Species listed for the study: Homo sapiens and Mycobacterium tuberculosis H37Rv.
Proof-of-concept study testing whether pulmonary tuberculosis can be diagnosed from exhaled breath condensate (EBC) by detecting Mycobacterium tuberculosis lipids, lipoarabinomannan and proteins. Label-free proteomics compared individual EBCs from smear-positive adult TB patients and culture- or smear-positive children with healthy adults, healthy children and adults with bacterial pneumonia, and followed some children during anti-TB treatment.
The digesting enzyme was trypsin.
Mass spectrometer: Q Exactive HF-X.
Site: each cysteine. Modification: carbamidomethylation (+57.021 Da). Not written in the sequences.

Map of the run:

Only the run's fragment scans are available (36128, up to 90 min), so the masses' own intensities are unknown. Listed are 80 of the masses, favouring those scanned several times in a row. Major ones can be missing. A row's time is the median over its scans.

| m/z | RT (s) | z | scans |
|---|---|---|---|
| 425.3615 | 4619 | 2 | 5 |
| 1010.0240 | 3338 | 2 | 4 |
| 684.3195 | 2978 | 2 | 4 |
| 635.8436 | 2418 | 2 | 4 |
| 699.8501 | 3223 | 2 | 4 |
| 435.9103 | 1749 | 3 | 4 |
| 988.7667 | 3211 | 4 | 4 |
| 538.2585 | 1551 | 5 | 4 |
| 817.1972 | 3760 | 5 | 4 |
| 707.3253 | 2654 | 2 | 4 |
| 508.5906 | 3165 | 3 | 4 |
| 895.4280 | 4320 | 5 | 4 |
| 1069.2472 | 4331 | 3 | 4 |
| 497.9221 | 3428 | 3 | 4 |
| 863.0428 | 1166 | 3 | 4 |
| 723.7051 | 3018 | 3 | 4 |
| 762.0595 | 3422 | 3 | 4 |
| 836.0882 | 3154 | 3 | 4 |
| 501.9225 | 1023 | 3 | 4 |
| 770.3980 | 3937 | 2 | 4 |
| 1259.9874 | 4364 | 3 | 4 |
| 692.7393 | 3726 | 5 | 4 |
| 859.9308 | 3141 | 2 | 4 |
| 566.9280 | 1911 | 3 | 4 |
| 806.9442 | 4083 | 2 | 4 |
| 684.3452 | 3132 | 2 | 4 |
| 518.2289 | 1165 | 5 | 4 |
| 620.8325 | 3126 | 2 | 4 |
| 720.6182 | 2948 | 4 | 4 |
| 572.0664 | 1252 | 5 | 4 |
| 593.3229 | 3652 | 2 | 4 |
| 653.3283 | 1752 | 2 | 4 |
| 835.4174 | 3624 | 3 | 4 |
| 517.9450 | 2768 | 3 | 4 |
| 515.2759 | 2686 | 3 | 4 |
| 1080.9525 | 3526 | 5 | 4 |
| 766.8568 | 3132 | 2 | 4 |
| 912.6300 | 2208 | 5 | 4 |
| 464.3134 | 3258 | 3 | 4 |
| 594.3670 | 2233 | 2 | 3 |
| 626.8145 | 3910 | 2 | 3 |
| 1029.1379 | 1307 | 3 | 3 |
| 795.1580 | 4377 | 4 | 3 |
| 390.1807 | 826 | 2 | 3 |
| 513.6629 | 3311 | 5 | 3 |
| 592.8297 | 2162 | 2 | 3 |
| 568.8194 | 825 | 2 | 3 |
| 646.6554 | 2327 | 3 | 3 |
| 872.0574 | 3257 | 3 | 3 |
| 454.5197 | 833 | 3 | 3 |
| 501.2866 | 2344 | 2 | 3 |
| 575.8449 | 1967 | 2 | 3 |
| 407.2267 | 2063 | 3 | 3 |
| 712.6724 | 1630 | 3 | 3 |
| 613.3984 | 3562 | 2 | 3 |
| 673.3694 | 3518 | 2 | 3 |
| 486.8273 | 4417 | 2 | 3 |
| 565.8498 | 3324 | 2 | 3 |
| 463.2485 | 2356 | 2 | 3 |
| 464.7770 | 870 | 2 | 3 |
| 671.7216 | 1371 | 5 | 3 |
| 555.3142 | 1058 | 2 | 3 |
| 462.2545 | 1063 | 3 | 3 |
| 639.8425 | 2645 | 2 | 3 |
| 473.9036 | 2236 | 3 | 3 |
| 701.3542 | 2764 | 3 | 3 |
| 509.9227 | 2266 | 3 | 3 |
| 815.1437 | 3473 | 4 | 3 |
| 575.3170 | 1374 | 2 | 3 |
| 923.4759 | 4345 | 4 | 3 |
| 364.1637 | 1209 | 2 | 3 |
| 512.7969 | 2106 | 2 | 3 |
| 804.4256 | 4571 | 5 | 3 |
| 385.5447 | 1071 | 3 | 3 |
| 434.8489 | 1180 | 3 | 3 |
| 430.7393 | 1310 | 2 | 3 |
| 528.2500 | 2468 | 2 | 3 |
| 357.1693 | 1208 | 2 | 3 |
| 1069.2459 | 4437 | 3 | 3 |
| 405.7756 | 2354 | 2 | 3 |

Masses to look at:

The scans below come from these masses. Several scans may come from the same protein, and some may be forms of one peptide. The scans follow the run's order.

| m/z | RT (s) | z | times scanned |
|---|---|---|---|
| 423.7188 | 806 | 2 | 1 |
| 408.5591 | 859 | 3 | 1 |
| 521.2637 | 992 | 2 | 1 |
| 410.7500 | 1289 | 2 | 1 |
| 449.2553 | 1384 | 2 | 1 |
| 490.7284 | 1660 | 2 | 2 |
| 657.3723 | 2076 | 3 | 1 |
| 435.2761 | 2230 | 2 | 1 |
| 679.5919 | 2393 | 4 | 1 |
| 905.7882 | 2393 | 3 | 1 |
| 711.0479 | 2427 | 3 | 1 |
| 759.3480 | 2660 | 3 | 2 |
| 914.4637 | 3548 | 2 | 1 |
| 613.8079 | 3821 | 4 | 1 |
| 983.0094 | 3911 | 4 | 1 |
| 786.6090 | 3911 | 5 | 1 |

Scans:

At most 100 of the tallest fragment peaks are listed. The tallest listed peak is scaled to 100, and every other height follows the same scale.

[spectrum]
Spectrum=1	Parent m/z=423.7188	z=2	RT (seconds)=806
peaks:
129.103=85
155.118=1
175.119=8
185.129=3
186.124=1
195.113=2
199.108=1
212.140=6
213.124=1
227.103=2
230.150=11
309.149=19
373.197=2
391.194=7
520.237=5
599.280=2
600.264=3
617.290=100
Candidates:
- TKPESER (firm, 99%)
Fragment ions:
617.290: y5
309.149: y5++
230.150: b2
175.119: y1
391.194: y3
212.140: b2-H2O
520.237: y4
600.264: y5-NH3
373.197: y6++
599.280: y5-H2O
227.103: internal-PE
199.108: internal-PE-CO
213.124: b2-NH3

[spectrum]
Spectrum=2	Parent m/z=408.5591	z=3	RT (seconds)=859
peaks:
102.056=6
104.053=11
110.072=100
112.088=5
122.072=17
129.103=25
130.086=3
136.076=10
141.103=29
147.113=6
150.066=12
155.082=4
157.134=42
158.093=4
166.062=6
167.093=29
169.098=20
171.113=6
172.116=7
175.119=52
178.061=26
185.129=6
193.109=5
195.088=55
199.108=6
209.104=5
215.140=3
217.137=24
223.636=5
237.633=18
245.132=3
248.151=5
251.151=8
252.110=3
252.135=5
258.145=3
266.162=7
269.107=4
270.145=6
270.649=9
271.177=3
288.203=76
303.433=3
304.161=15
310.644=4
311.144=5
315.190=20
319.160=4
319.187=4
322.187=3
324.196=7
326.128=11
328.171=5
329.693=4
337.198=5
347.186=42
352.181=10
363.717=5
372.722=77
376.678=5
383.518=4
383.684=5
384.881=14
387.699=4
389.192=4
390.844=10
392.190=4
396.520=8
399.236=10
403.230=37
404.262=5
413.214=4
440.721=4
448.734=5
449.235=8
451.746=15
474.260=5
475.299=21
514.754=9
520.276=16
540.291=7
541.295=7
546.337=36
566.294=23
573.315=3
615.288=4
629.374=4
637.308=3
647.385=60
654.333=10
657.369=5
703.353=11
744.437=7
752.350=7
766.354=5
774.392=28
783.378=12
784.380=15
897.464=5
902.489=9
Candidates:
- LHAKHAYDLR (good, 90%)
- LHAKAHYDLR (speculative, 5%)
Fragment ions (best match):
110.072: immonium H
288.203: y2
175.119: y1
403.230: y3
774.392: y6
566.294: y4
451.746: y7++
136.076: immonium Y
902.489: y7
251.151: b2
112.088: immonium R-NH3
337.198: internal-HAK
474.260: internal-HAKH
158.093: y1-NH3
387.699: y6++
329.693: b6++
322.187: b3
271.177: y2-NH3

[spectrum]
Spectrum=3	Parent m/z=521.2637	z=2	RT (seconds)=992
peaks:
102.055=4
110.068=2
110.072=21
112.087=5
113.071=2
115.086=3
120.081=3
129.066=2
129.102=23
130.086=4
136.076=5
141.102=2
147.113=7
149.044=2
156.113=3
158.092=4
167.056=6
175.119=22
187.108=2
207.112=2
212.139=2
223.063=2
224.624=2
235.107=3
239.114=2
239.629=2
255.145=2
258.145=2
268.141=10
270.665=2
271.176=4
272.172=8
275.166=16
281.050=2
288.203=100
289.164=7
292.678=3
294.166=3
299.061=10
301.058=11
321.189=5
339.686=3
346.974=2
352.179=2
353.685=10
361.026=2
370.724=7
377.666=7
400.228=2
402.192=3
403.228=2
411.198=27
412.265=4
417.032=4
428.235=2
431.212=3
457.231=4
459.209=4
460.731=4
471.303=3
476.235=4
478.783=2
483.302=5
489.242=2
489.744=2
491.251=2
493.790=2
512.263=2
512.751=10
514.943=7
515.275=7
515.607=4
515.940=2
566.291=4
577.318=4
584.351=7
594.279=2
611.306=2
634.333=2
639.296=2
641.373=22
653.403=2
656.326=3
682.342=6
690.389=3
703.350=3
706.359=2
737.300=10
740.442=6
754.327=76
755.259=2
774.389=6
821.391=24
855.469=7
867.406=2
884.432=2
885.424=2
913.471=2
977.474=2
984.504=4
Candidates:
- QK(hex)GYDIR (speculative, 35%)
- QK(hex)GYDLR (speculative, 35%)
- something unlisted (speculative, 30%)
Fragment ions (best match):
288.203: y2
754.327: b5
175.119: y1
512.751: precursor-NH3++
737.300: b5-NH3
377.666: b5++
136.076: immonium Y
112.087: immonium R-NH3
271.176: y2-NH3
566.291: y4
459.209: b3-NH3
457.231: y6++
476.235: b3
158.092: y1-NH3
402.192: b2-NH3
512.263: precursor-H2O++
403.228: y3
611.306: a4
867.406: b6
639.296: b4
913.471: y6

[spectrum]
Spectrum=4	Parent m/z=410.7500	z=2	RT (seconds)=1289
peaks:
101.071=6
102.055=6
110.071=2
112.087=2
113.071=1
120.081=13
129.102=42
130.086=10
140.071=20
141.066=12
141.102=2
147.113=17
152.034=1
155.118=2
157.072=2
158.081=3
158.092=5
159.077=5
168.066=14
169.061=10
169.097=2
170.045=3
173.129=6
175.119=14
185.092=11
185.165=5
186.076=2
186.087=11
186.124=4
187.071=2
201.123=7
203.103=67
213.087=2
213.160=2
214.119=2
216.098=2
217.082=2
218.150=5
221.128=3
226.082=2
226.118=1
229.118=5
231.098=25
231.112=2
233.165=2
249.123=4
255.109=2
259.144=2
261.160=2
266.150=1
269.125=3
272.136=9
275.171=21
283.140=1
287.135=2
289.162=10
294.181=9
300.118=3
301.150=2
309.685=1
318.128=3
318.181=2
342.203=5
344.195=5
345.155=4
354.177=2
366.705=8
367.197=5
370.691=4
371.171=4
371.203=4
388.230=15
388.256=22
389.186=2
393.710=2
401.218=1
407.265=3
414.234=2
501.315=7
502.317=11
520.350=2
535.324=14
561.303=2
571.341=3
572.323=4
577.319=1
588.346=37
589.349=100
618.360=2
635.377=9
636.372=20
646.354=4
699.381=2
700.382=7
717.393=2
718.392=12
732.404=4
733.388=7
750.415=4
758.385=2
Candidates:
- GKDLLFK (tentative, 55%)
- something unlisted (tentative, 45%)
Fragment ions:
129.102: y1-H2O
147.113: y1
120.081: immonium F
130.086: y1-NH3
635.377: y5
294.181: y2
186.124: b2
407.265: y3
169.097: b2-NH3
520.350: y4
414.234: b4
301.150: b3
283.140: b3-H2O

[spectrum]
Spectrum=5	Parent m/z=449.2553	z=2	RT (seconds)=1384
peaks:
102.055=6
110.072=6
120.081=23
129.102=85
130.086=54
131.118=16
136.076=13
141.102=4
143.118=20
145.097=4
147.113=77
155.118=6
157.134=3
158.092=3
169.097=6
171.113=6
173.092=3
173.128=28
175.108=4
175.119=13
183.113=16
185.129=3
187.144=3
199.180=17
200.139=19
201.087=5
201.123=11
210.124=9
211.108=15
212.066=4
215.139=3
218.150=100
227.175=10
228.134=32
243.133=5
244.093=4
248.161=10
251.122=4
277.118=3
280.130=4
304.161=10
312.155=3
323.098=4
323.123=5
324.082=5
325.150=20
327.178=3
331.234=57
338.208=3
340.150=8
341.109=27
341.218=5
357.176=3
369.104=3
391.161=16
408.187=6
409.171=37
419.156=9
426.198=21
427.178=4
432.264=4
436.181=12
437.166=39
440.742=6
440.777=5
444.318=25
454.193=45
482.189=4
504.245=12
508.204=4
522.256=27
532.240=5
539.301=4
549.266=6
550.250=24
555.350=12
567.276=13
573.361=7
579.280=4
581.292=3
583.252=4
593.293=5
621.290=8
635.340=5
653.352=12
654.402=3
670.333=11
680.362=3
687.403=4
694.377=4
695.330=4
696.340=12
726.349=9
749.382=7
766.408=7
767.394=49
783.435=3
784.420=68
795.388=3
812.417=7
Candidates:
- LNN(-nh3)ELLAK (fair, 75%)
- something unlisted (speculative, 25%)
Fragment ions:
218.150: y2
129.102: y1-H2O
147.113: y1
784.420: y7
331.234: y3
130.086: y1-NH3
767.394: y7-NH3
454.193: b4
437.166: b4-NH3
228.134: b2
341.109: internal-NN(-nh3)E
444.318: y4
550.250: b5-NH3
426.198: a4
325.150: b3
200.139: a2
199.180: internal-LL-CO
211.108: b2-NH3
567.276: b5
555.350: y5-H2O
436.181: b4-H2O
653.352: y6-NH3
201.123: y2-NH3
227.175: internal-LL
210.124: b2-H2O
340.150: internal-N(-nh3)EL
573.361: y5
766.408: y7-H2O
102.055: immonium E
549.266: b5-H2O
440.742: precursor-NH3++
243.133: internal-EL
323.098: internal-NN(-nh3)E-H2O
212.066: internal-NN(-nh3)
157.134: internal-LA-CO
215.139: internal-EL-CO
185.129: internal-LA
680.362: b6
327.178: y6-NH3++

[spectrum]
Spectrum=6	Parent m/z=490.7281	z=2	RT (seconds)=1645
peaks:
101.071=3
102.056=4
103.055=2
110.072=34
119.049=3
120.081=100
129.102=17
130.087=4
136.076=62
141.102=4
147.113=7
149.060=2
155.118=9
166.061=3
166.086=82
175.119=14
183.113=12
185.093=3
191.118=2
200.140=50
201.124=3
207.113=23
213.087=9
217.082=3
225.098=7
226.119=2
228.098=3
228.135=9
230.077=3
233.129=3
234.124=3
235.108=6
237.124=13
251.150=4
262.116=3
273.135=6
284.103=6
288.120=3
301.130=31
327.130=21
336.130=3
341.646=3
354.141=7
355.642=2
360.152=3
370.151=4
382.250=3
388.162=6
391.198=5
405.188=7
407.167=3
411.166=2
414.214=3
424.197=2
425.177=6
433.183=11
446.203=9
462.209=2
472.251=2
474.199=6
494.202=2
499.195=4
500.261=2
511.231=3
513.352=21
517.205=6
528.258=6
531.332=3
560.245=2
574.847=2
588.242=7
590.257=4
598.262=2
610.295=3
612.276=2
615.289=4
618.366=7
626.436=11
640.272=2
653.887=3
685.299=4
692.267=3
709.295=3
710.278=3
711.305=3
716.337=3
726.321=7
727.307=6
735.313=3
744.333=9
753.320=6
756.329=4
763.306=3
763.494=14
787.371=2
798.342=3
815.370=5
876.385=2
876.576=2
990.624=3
Candidates:
- NLYHSEAF (firm, 98%)
Fragment ions:
120.081: immonium F
166.086: y1
136.076: immonium Y
200.140: a2
110.072: immonium H
301.130: internal-YH
237.124: y2
744.333: b6
228.135: b2
726.321: b6-H2O
354.141: internal-HSE
225.098: internal-HS
273.135: internal-YH-CO
727.307: b6-NH3
425.177: internal-HSEA
753.320: y6
528.258: b4
388.162: internal-YHS
517.205: internal-YHSE
391.198: b3
815.370: b7
615.289: b5
590.257: y5
102.056: immonium E
370.151: internal-YHS-H2O
217.082: internal-SE
288.120: internal-SEA
414.214: internal-LYH
716.337: a6
735.313: y6-H2O
336.130: internal-HSE-H2O
511.231: b4-NH3
798.342: b7-NH3
787.371: a7
598.262: b5-NH3
500.261: a4

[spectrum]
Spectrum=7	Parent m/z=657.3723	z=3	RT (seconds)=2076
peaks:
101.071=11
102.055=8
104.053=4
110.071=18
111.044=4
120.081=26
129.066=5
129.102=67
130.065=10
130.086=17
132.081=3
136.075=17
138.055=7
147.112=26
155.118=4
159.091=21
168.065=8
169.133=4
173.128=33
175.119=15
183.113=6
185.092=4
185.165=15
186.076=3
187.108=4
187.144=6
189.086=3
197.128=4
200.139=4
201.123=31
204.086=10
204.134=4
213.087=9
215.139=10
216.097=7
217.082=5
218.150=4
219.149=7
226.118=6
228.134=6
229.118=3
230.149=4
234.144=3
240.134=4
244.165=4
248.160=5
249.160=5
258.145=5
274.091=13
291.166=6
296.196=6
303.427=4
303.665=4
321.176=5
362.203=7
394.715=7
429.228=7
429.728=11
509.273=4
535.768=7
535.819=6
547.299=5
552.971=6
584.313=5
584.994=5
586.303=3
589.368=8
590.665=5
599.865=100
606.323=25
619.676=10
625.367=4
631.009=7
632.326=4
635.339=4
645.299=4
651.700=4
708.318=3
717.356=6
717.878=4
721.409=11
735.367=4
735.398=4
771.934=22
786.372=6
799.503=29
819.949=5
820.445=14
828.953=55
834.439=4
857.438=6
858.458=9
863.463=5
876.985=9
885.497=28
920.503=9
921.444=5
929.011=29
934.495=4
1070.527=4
Candidates:
- LSINTQN(deam)KRDPLTITVR (good, 95%)
Fragment ions:
599.865: y10++
828.953: y14++
173.128: a2
201.123: b2
799.503: y7
929.011: y16++
885.497: y15++
771.934: y13++
175.119: y1
820.445: y14-NH3++
101.071: immonium Q
721.409: y12++
215.139: internal-LT
619.676: y16+++
920.503: y16-NH3++
213.087: internal-DP
876.985: y15-NH3++
589.368: y5
216.097: internal-NT
296.196: b3-H2O
183.113: b2-H2O
535.819: y9++
552.971: y14+++
187.144: internal-LT-CO
228.134: internal-IN
590.665: y15+++
819.949: y14-H2O++
197.128: internal-LT-H2O
185.092: internal-DP-CO
200.139: internal-IN-CO
651.700: precursor-NH3+++
586.303: b10++

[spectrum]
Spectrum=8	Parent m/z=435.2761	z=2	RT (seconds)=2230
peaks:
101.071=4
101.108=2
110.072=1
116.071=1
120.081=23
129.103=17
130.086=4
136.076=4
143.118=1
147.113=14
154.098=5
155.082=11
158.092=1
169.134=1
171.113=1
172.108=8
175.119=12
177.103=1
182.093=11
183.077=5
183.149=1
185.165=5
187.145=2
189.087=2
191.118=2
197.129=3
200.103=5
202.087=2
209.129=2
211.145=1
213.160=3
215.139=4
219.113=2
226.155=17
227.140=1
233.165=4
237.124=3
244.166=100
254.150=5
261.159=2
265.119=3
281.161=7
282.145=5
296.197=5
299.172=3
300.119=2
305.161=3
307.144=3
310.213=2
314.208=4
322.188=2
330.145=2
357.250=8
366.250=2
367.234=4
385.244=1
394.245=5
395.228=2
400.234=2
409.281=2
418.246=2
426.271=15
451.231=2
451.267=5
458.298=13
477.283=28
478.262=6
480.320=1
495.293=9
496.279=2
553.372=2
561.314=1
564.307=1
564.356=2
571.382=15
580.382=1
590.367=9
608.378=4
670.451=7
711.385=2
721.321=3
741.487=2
Candidates:
- QAVLTIPK (firm, 99%)
Fragment ions:
244.166: y2
226.155: y2-H2O
129.103: y1-H2O
571.382: y5
426.271: precursor-H2O++
147.113: y1
458.298: y4
182.093: b2-H2O
495.293: b5-H2O
357.250: y3
172.108: a2
670.451: y6
281.161: b3-H2O
394.245: b4-H2O
183.077: b2-NH3
296.197: internal-VLT-H2O
185.165: internal-VL-CO
200.103: b2
282.145: b3-NH3
101.071: a1
215.139: internal-LT
314.208: internal-VLT
608.378: b6-H2O
130.086: y1-NH3
213.160: internal-VL
299.172: b3
197.129: internal-LT-H2O
187.145: internal-LT-CO
101.108: immonium K
496.279: b5-NH3
741.487: y7
553.372: y5-H2O
395.228: b4-NH3
143.118: internal-AV-CO
385.244: internal-AVLT
227.140: y2-NH3
211.145: internal-IP
171.113: internal-AV
183.149: internal-IP-CO

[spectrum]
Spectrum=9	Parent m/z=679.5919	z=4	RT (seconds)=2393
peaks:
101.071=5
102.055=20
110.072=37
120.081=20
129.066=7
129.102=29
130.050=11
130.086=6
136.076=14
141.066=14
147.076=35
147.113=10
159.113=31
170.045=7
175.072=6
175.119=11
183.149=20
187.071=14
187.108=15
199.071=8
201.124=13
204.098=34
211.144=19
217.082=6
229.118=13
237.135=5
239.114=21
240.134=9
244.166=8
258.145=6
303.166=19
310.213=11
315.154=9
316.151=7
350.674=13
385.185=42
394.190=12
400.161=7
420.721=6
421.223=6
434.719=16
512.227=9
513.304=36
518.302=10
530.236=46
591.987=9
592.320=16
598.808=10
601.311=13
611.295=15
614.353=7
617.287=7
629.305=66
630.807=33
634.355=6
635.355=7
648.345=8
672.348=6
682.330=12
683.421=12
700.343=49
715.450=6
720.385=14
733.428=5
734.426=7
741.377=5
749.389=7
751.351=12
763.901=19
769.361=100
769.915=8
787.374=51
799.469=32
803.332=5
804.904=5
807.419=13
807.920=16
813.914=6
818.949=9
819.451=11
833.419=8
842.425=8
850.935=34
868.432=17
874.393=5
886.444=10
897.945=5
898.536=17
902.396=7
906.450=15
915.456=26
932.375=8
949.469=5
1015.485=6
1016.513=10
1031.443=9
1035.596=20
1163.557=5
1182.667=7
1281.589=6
Candidates:
- HTFSGVASVESSSGEAFHVGKTPIVGQ (firm, 99%)
Fragment ions:
769.361: b8-H2O
629.305: b6
787.374: b8
700.343: b7
530.236: b5
385.185: b8-H2O++
110.072: immonium H
513.304: y5
147.076: y1
204.098: y2
850.935: y17++
799.469: y8
159.113: internal-SV-CO
915.456: y18++
239.114: b2
102.055: immonium E
1035.596: y10
183.149: internal-PI-CO
120.081: immonium F
303.166: y3
211.144: internal-PI
763.901: y15++
868.432: b9-H2O
898.536: y9
807.920: y16++ isotope
434.719: b9-H2O++
611.295: b6-H2O
906.450: y18-H2O++
187.108: internal-SV
187.071: y2-NH3
720.385: y14++
201.124: internal-VE-CO
350.674: b7++
601.311: a6
807.419: y16++
229.118: internal-VE
394.190: b8++
682.330: b7-H2O
130.050: y1-NH3
310.213: internal-PIV
886.444: b9
518.302: y10++
512.227: b5-H2O
240.134: internal-VAS-H2O
315.154: b6++
842.425: y17-NH3++
199.071: internal-ES-H2O
316.151: internal-SVE
1182.667: y11
614.353: y6
129.066: y1-H2O
217.082: internal-ES
1015.485: b10
672.348: a7
175.072: internal-SS
258.145: internal-VAS
237.135: internal-HV
101.071: immonium Q

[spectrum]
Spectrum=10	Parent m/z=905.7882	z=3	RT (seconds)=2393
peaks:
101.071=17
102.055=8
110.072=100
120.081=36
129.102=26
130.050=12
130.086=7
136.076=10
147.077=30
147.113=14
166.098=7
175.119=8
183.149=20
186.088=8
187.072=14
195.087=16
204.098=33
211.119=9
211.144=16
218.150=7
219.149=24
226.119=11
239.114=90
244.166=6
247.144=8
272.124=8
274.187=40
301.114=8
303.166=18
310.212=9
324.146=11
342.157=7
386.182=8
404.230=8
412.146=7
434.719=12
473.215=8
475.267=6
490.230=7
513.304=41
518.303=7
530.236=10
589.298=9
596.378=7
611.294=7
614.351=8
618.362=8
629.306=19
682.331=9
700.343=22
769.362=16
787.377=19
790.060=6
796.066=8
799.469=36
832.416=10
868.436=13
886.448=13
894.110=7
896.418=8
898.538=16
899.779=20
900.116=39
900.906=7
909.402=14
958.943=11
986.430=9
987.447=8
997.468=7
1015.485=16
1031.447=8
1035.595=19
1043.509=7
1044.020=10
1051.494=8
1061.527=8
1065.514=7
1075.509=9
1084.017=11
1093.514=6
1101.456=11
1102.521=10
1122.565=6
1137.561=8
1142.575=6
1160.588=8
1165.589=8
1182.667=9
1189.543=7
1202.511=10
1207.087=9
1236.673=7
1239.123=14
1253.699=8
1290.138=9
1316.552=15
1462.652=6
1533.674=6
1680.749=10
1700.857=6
Same neutral mass as scan 9, in a different charge state and at about the same time. The peaks in common include that scan's y3, y5, y6, y8, y9, y10, y10++ and y11.
Candidates:
- HTFSGVASVESSSGEAFHVGKTPIVGQ (firm, 99%)
Fragment ions:
110.072: immonium H
239.114: b2
513.304: y5
900.116: precursor-NH3+++
120.081: immonium F
799.469: y8
204.098: y2
147.077: y1
700.343: b7
183.149: internal-PI-CO
899.779: precursor-H2O+++
629.306: b6
787.377: b8
1035.595: y10
303.166: y3
101.071: immonium Q
898.538: y9
211.144: internal-PI
1015.485: b10
769.362: b8-H2O
187.072: y2-NH3
909.402: b18++
1239.123: y25++
868.436: b9-H2O
886.448: b9
434.719: b9-H2O++
130.050: y1-NH3
958.943: b19++
1102.521: b11
1044.020: y21++
1680.749: b17
530.236: b5
310.212: internal-PIV
211.119: a2
682.331: b7-H2O
1207.087: b24++
1182.667: y11
614.351: y6
1253.699: y12
987.447: b20++
473.215: b4
386.182: b3
1051.494: b21++
102.055: immonium E
186.088: y2-H2O
1165.589: y24++
997.468: b10-H2O
518.303: y10++
1236.673: y12-NH3
1189.543: b12
611.294: b6-H2O
1533.674: b16
1462.652: b15
1093.514: b22-NH3++
1700.857: y17

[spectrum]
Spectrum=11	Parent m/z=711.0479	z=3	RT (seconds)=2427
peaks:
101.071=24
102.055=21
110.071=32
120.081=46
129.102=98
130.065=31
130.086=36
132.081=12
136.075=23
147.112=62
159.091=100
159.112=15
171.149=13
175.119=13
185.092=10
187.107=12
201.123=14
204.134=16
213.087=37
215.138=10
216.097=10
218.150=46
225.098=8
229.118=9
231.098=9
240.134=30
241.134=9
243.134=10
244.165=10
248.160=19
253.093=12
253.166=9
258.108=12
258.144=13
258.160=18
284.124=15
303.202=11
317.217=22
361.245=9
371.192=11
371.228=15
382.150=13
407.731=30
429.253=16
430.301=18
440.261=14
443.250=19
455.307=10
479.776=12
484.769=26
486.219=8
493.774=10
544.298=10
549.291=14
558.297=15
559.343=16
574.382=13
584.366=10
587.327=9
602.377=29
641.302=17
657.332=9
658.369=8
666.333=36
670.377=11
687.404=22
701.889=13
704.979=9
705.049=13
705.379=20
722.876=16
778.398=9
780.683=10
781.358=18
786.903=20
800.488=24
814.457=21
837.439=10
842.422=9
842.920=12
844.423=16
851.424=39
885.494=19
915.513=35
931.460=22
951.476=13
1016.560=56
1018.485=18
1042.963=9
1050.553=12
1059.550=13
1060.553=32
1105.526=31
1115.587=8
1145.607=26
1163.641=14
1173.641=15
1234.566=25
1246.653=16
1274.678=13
Candidates:
- LRGKFPDATETDLQELVAK (firm, 99%)
Fragment ions:
129.102: y1-H2O
147.112: y1
1016.560: y9
218.150: y2
120.081: immonium F
851.424: b15++
213.087: internal-PD
130.086: y1-NH3
666.333: b12++
915.513: y8
407.731: b7++
602.377: b5
484.769: b9-H2O++
1145.607: y10
800.488: y7
101.071: immonium Q
687.404: y6
317.217: y3
814.457: b7
102.055: immonium E
705.379: precursor-NH3+++
786.903: b14++
443.250: b8++
885.494: b8
430.301: y4
559.343: y5
1246.653: y11
722.876: b13++
558.297: b10++
284.124: internal-PDA
159.112: y3++
201.123: y2-NH3
549.291: b10-H2O++
705.049: precursor-H2O+++
574.382: a5
258.108: internal-QE
842.920: b15-NH3++
371.192: internal-LQE
670.377: y6-NH3
493.774: b9++
215.138: internal-EL-CO
243.134: internal-EL
185.092: internal-PD-CO
584.366: b5-H2O
455.307: b4
231.098: internal-TE
842.422: b15-H2O++
229.118: internal-DL
778.398: b14-NH3++
253.166: b2-NH3
657.332: b12-H2O++
1115.587: b10
486.219: internal-DLQE

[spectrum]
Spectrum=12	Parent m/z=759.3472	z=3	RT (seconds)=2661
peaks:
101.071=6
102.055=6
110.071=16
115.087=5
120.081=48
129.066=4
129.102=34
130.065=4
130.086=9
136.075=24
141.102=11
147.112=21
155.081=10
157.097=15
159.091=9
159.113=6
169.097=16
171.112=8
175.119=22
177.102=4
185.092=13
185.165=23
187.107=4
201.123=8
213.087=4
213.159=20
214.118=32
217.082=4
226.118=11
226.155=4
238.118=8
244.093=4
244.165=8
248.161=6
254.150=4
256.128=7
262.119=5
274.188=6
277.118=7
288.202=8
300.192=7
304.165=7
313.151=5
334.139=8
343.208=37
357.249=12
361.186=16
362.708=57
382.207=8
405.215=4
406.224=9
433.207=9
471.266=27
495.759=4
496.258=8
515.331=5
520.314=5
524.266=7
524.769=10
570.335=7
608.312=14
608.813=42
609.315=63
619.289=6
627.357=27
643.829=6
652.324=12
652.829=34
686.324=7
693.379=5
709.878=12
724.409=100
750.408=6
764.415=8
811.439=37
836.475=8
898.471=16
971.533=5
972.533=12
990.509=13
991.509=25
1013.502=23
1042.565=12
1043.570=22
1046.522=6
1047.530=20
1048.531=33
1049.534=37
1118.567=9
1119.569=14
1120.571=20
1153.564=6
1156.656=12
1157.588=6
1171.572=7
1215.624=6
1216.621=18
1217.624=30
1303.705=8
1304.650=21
Candidates:
- VGFEWNEDGAGTN(deam)SSPGVQPAR (firm, 98%)
Fragment ions:
724.409: y7
362.708: y7++
120.081: immonium F
343.208: y3
811.439: y8
129.102: a2
627.357: y6
471.266: y4
1013.502: y10
175.119: y1
898.471: y9
157.097: b2
159.091: immonium W
406.224: y8++
433.207: b4
382.207: internal-PGVQ
334.139: internal-GFE
1171.572: y12
304.165: b3
570.335: y5
102.055: immonium E
101.071: immonium Q
1153.564: y12-H2O
619.289: b5
405.215: a4
244.093: internal-DGA
254.150: internal-PGV

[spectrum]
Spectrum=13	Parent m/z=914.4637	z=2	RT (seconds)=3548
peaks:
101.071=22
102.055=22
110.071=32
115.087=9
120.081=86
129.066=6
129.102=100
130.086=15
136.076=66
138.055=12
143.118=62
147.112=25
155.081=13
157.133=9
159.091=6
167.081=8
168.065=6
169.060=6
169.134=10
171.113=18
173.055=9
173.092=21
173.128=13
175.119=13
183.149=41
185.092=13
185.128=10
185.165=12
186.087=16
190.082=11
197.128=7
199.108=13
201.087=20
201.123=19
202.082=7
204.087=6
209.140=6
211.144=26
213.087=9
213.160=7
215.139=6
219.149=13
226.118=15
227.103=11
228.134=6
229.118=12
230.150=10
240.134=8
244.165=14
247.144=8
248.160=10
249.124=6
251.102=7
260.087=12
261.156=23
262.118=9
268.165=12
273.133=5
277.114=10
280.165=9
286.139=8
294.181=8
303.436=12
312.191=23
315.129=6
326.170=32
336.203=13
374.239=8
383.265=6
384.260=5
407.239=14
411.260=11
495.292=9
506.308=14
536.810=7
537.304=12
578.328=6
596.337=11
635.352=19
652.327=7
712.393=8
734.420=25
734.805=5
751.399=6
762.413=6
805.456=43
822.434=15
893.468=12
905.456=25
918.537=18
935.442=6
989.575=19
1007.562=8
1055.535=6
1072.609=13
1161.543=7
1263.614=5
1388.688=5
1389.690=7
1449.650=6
Candidates:
- VVHAVEVALATFNAESNG (firm, 99%)
Fragment ions:
120.081: immonium F
805.456: b8
110.071: immonium H
734.420: b7
905.456: precursor-H2O++
102.055: immonium E
635.352: b6
989.575: b10
918.537: b9
407.239: b4
506.308: b5
1072.609: b11-H2O
336.203: b3
260.087: y3-NH3
190.082: y2
277.114: y3
495.292: b10++
173.055: y2-NH3
536.810: b11-H2O++
315.129: internal-NAE

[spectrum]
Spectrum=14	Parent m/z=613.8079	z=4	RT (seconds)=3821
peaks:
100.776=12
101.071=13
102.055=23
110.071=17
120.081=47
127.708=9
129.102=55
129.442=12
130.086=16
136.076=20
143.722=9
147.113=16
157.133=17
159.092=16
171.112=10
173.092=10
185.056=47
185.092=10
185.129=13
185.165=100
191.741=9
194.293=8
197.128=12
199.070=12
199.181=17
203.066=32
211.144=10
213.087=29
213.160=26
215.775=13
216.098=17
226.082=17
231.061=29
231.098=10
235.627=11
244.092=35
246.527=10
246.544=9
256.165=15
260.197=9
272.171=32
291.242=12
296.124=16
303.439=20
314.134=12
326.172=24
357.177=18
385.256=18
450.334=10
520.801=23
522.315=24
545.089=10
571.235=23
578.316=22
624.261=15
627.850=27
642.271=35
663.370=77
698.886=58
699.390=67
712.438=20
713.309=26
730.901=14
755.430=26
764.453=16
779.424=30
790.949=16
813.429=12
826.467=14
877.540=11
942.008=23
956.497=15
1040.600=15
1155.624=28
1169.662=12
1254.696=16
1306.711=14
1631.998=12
Candidates:
- DDPDTEQAALAAVDYINKHLPR (firm, 99%)
Fragment ions:
663.370: y11++
699.390: y12++ isotope
698.886: y12++
642.271: internal-PDTEQA
203.066: a2
272.171: y2
231.061: b2
1155.624: y9
627.850: y10++
755.430: y13++
522.315: y4
571.235: internal-PDTEQ
102.055: immonium E
520.801: y8++
578.316: y9++
136.076: immonium Y
385.256: y3
357.177: internal-AAVD
110.071: immonium H
790.949: y14++
1254.696: y10
296.124: internal-PDT-H2O
764.453: y6
1040.600: y8
256.165: internal-AAL
826.467: y15++
101.071: immonium Q
314.134: internal-PDT
877.540: y7

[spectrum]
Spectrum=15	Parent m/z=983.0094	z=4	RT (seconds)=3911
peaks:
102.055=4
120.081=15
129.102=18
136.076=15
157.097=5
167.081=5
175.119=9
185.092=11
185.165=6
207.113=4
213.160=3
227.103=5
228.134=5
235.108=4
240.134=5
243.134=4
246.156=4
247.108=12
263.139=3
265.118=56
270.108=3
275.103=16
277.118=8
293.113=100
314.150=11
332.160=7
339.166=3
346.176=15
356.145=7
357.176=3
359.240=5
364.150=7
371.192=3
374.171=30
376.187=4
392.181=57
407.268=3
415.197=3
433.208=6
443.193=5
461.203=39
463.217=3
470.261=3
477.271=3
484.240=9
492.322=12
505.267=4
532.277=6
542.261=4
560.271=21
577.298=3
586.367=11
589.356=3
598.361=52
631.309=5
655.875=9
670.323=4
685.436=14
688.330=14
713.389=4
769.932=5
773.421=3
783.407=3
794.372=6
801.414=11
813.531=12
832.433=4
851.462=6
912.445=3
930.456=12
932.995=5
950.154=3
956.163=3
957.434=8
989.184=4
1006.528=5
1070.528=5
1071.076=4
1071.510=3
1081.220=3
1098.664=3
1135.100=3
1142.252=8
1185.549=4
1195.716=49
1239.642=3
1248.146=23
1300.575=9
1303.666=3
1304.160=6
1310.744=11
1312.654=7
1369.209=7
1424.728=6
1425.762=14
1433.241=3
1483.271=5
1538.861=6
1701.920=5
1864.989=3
Candidates:
- EYVLPSFEVQLEPEEKFYYIDDPDGLKVNIIAR (good, 90%)
Fragment ions:
293.113: b2
392.181: b3
265.118: a2
598.361: y11++
1195.716: y11
461.203: internal-PSFE
374.171: b3-H2O
1248.146: y21++
560.271: internal-PSFEV
275.103: b2-H2O
120.081: immonium F
136.076: immonium Y
688.330: internal-PSFEVQ
685.436: y6
1425.762: y13
813.531: y7
492.322: y9++
185.092: internal-PS
1310.744: y12
586.367: y5
314.150: internal-PSF-H2O
175.119: y1
484.240: internal-PEEK
655.875: y12++
1142.252: y29+++
277.118: internal-FE
364.150: internal-SFE
332.160: internal-PSF
1369.209: y23++
356.145: internal-EPE
851.462: y15++
1424.728: y24-NH3++
1538.861: y14
794.372: internal-PEEKFY
1304.160: y22-NH3++
185.165: internal-VL-CO
167.081: internal-PS-H2O
1701.920: y15
228.134: internal-VQ
1006.528: y17++
227.103: internal-EP
932.995: y16++
359.240: y3
631.309: internal-PEEKF
157.097: internal-PS-CO
769.932: y14++
832.433: y21+++
246.156: y2
376.187: internal-FEV
243.134: internal-LE
713.389: y13++
102.055: a1
505.267: b4
235.108: internal-SF
207.113: internal-SF-CO
1239.642: y21-NH3++
357.176: internal-EVQ
339.166: internal-EVQ-H2O
371.192: internal-QLE
1098.664: y10
1303.666: y22-H2O++
463.217: internal-SFEV
1433.241: y24++
263.139: internal-YV
589.356: y11-H2O++
1864.989: y16
213.160: internal-VL
407.268: y7++
1135.100: y19++
270.108: internal-PDG
477.271: a4
470.261: internal-EVQL

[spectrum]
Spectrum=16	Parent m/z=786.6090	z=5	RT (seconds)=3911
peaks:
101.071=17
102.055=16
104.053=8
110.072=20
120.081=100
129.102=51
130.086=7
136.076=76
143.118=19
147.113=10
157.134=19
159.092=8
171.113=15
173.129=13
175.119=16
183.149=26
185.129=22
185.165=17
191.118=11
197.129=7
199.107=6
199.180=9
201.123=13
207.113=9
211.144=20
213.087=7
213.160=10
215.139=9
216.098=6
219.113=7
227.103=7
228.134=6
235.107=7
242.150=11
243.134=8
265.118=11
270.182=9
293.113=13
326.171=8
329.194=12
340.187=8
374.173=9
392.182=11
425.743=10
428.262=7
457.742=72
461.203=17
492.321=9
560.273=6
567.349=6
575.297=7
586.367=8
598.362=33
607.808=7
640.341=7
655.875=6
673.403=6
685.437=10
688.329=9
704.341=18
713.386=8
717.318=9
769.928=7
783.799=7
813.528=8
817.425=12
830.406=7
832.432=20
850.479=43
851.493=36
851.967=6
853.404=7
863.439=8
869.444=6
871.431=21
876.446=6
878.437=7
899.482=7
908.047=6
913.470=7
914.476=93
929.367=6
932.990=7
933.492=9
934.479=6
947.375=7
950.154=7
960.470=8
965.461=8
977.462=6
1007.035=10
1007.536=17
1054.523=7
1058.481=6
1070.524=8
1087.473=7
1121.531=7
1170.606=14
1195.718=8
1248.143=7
Same neutral mass as scan 15, at another charge and at about the same time. Shared peaks include that scan's y11, y11++, y12++, y13++, y14++, y16++, y21++ and y21+++.
Candidates:
- EYVLPSFEVQLEPEEKFYYIDDPDGLKVNIIAR (good, 90%)
Fragment ions:
120.081: immonium F
136.076: immonium Y
598.362: y11++
832.432: y21+++
101.071: immonium Q
461.203: internal-PSFE
175.119: y1
102.055: a1
293.113: b2
392.182: b3
265.118: a2
685.437: y6
933.492: y16++ isotope
374.173: b3-H2O
492.321: y9++
688.329: internal-PSFEVQ
1195.718: y11
813.528: y7
713.386: y13++
965.461: b8
586.367: y5
340.187: internal-LEP
932.990: y16++
1248.143: y21++
769.928: y14++
655.875: y12++
560.273: internal-PSFEV

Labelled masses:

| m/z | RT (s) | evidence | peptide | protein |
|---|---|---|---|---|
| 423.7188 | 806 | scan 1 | TKPESER | - |
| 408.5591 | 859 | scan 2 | LHAKHAYDLR | NEB |
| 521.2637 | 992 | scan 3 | QK(hex)GYDIR (only a guess) | NEB, if the peptide is right |
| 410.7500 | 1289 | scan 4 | GKDLLFK (uncertain) | - |
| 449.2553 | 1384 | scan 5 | LNN(-nh3)ELLAK (uncertain) | - |
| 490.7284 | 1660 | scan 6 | NLYHSEAF | - |
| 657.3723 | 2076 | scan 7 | LSINTQN(deam)KRDPLTITVR | - |
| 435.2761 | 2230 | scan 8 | QAVLTIPK | - |
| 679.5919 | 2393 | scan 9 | HTFSGVASVESSSGEAFHVGKTPIVGQ | - |
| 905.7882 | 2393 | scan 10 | HTFSGVASVESSSGEAFHVGKTPIVGQ | - |
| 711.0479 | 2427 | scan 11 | LRGKFPDATETDLQELVAK | - |
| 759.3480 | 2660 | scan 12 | VGFEWNEDGAGTN(deam)SSPGVQPAR | - |
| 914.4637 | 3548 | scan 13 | VVHAVEVALATFNAESNG | - |
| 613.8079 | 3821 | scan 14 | DDPDTEQAALAAVDYINKHLPR | - |
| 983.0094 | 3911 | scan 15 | EYVLPSFEVQLEPEEKFYYIDDPDGLKVNIIAR | - |
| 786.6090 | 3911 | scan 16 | EYVLPSFEVQLEPEEKFYYIDDPDGLKVNIIAR | - |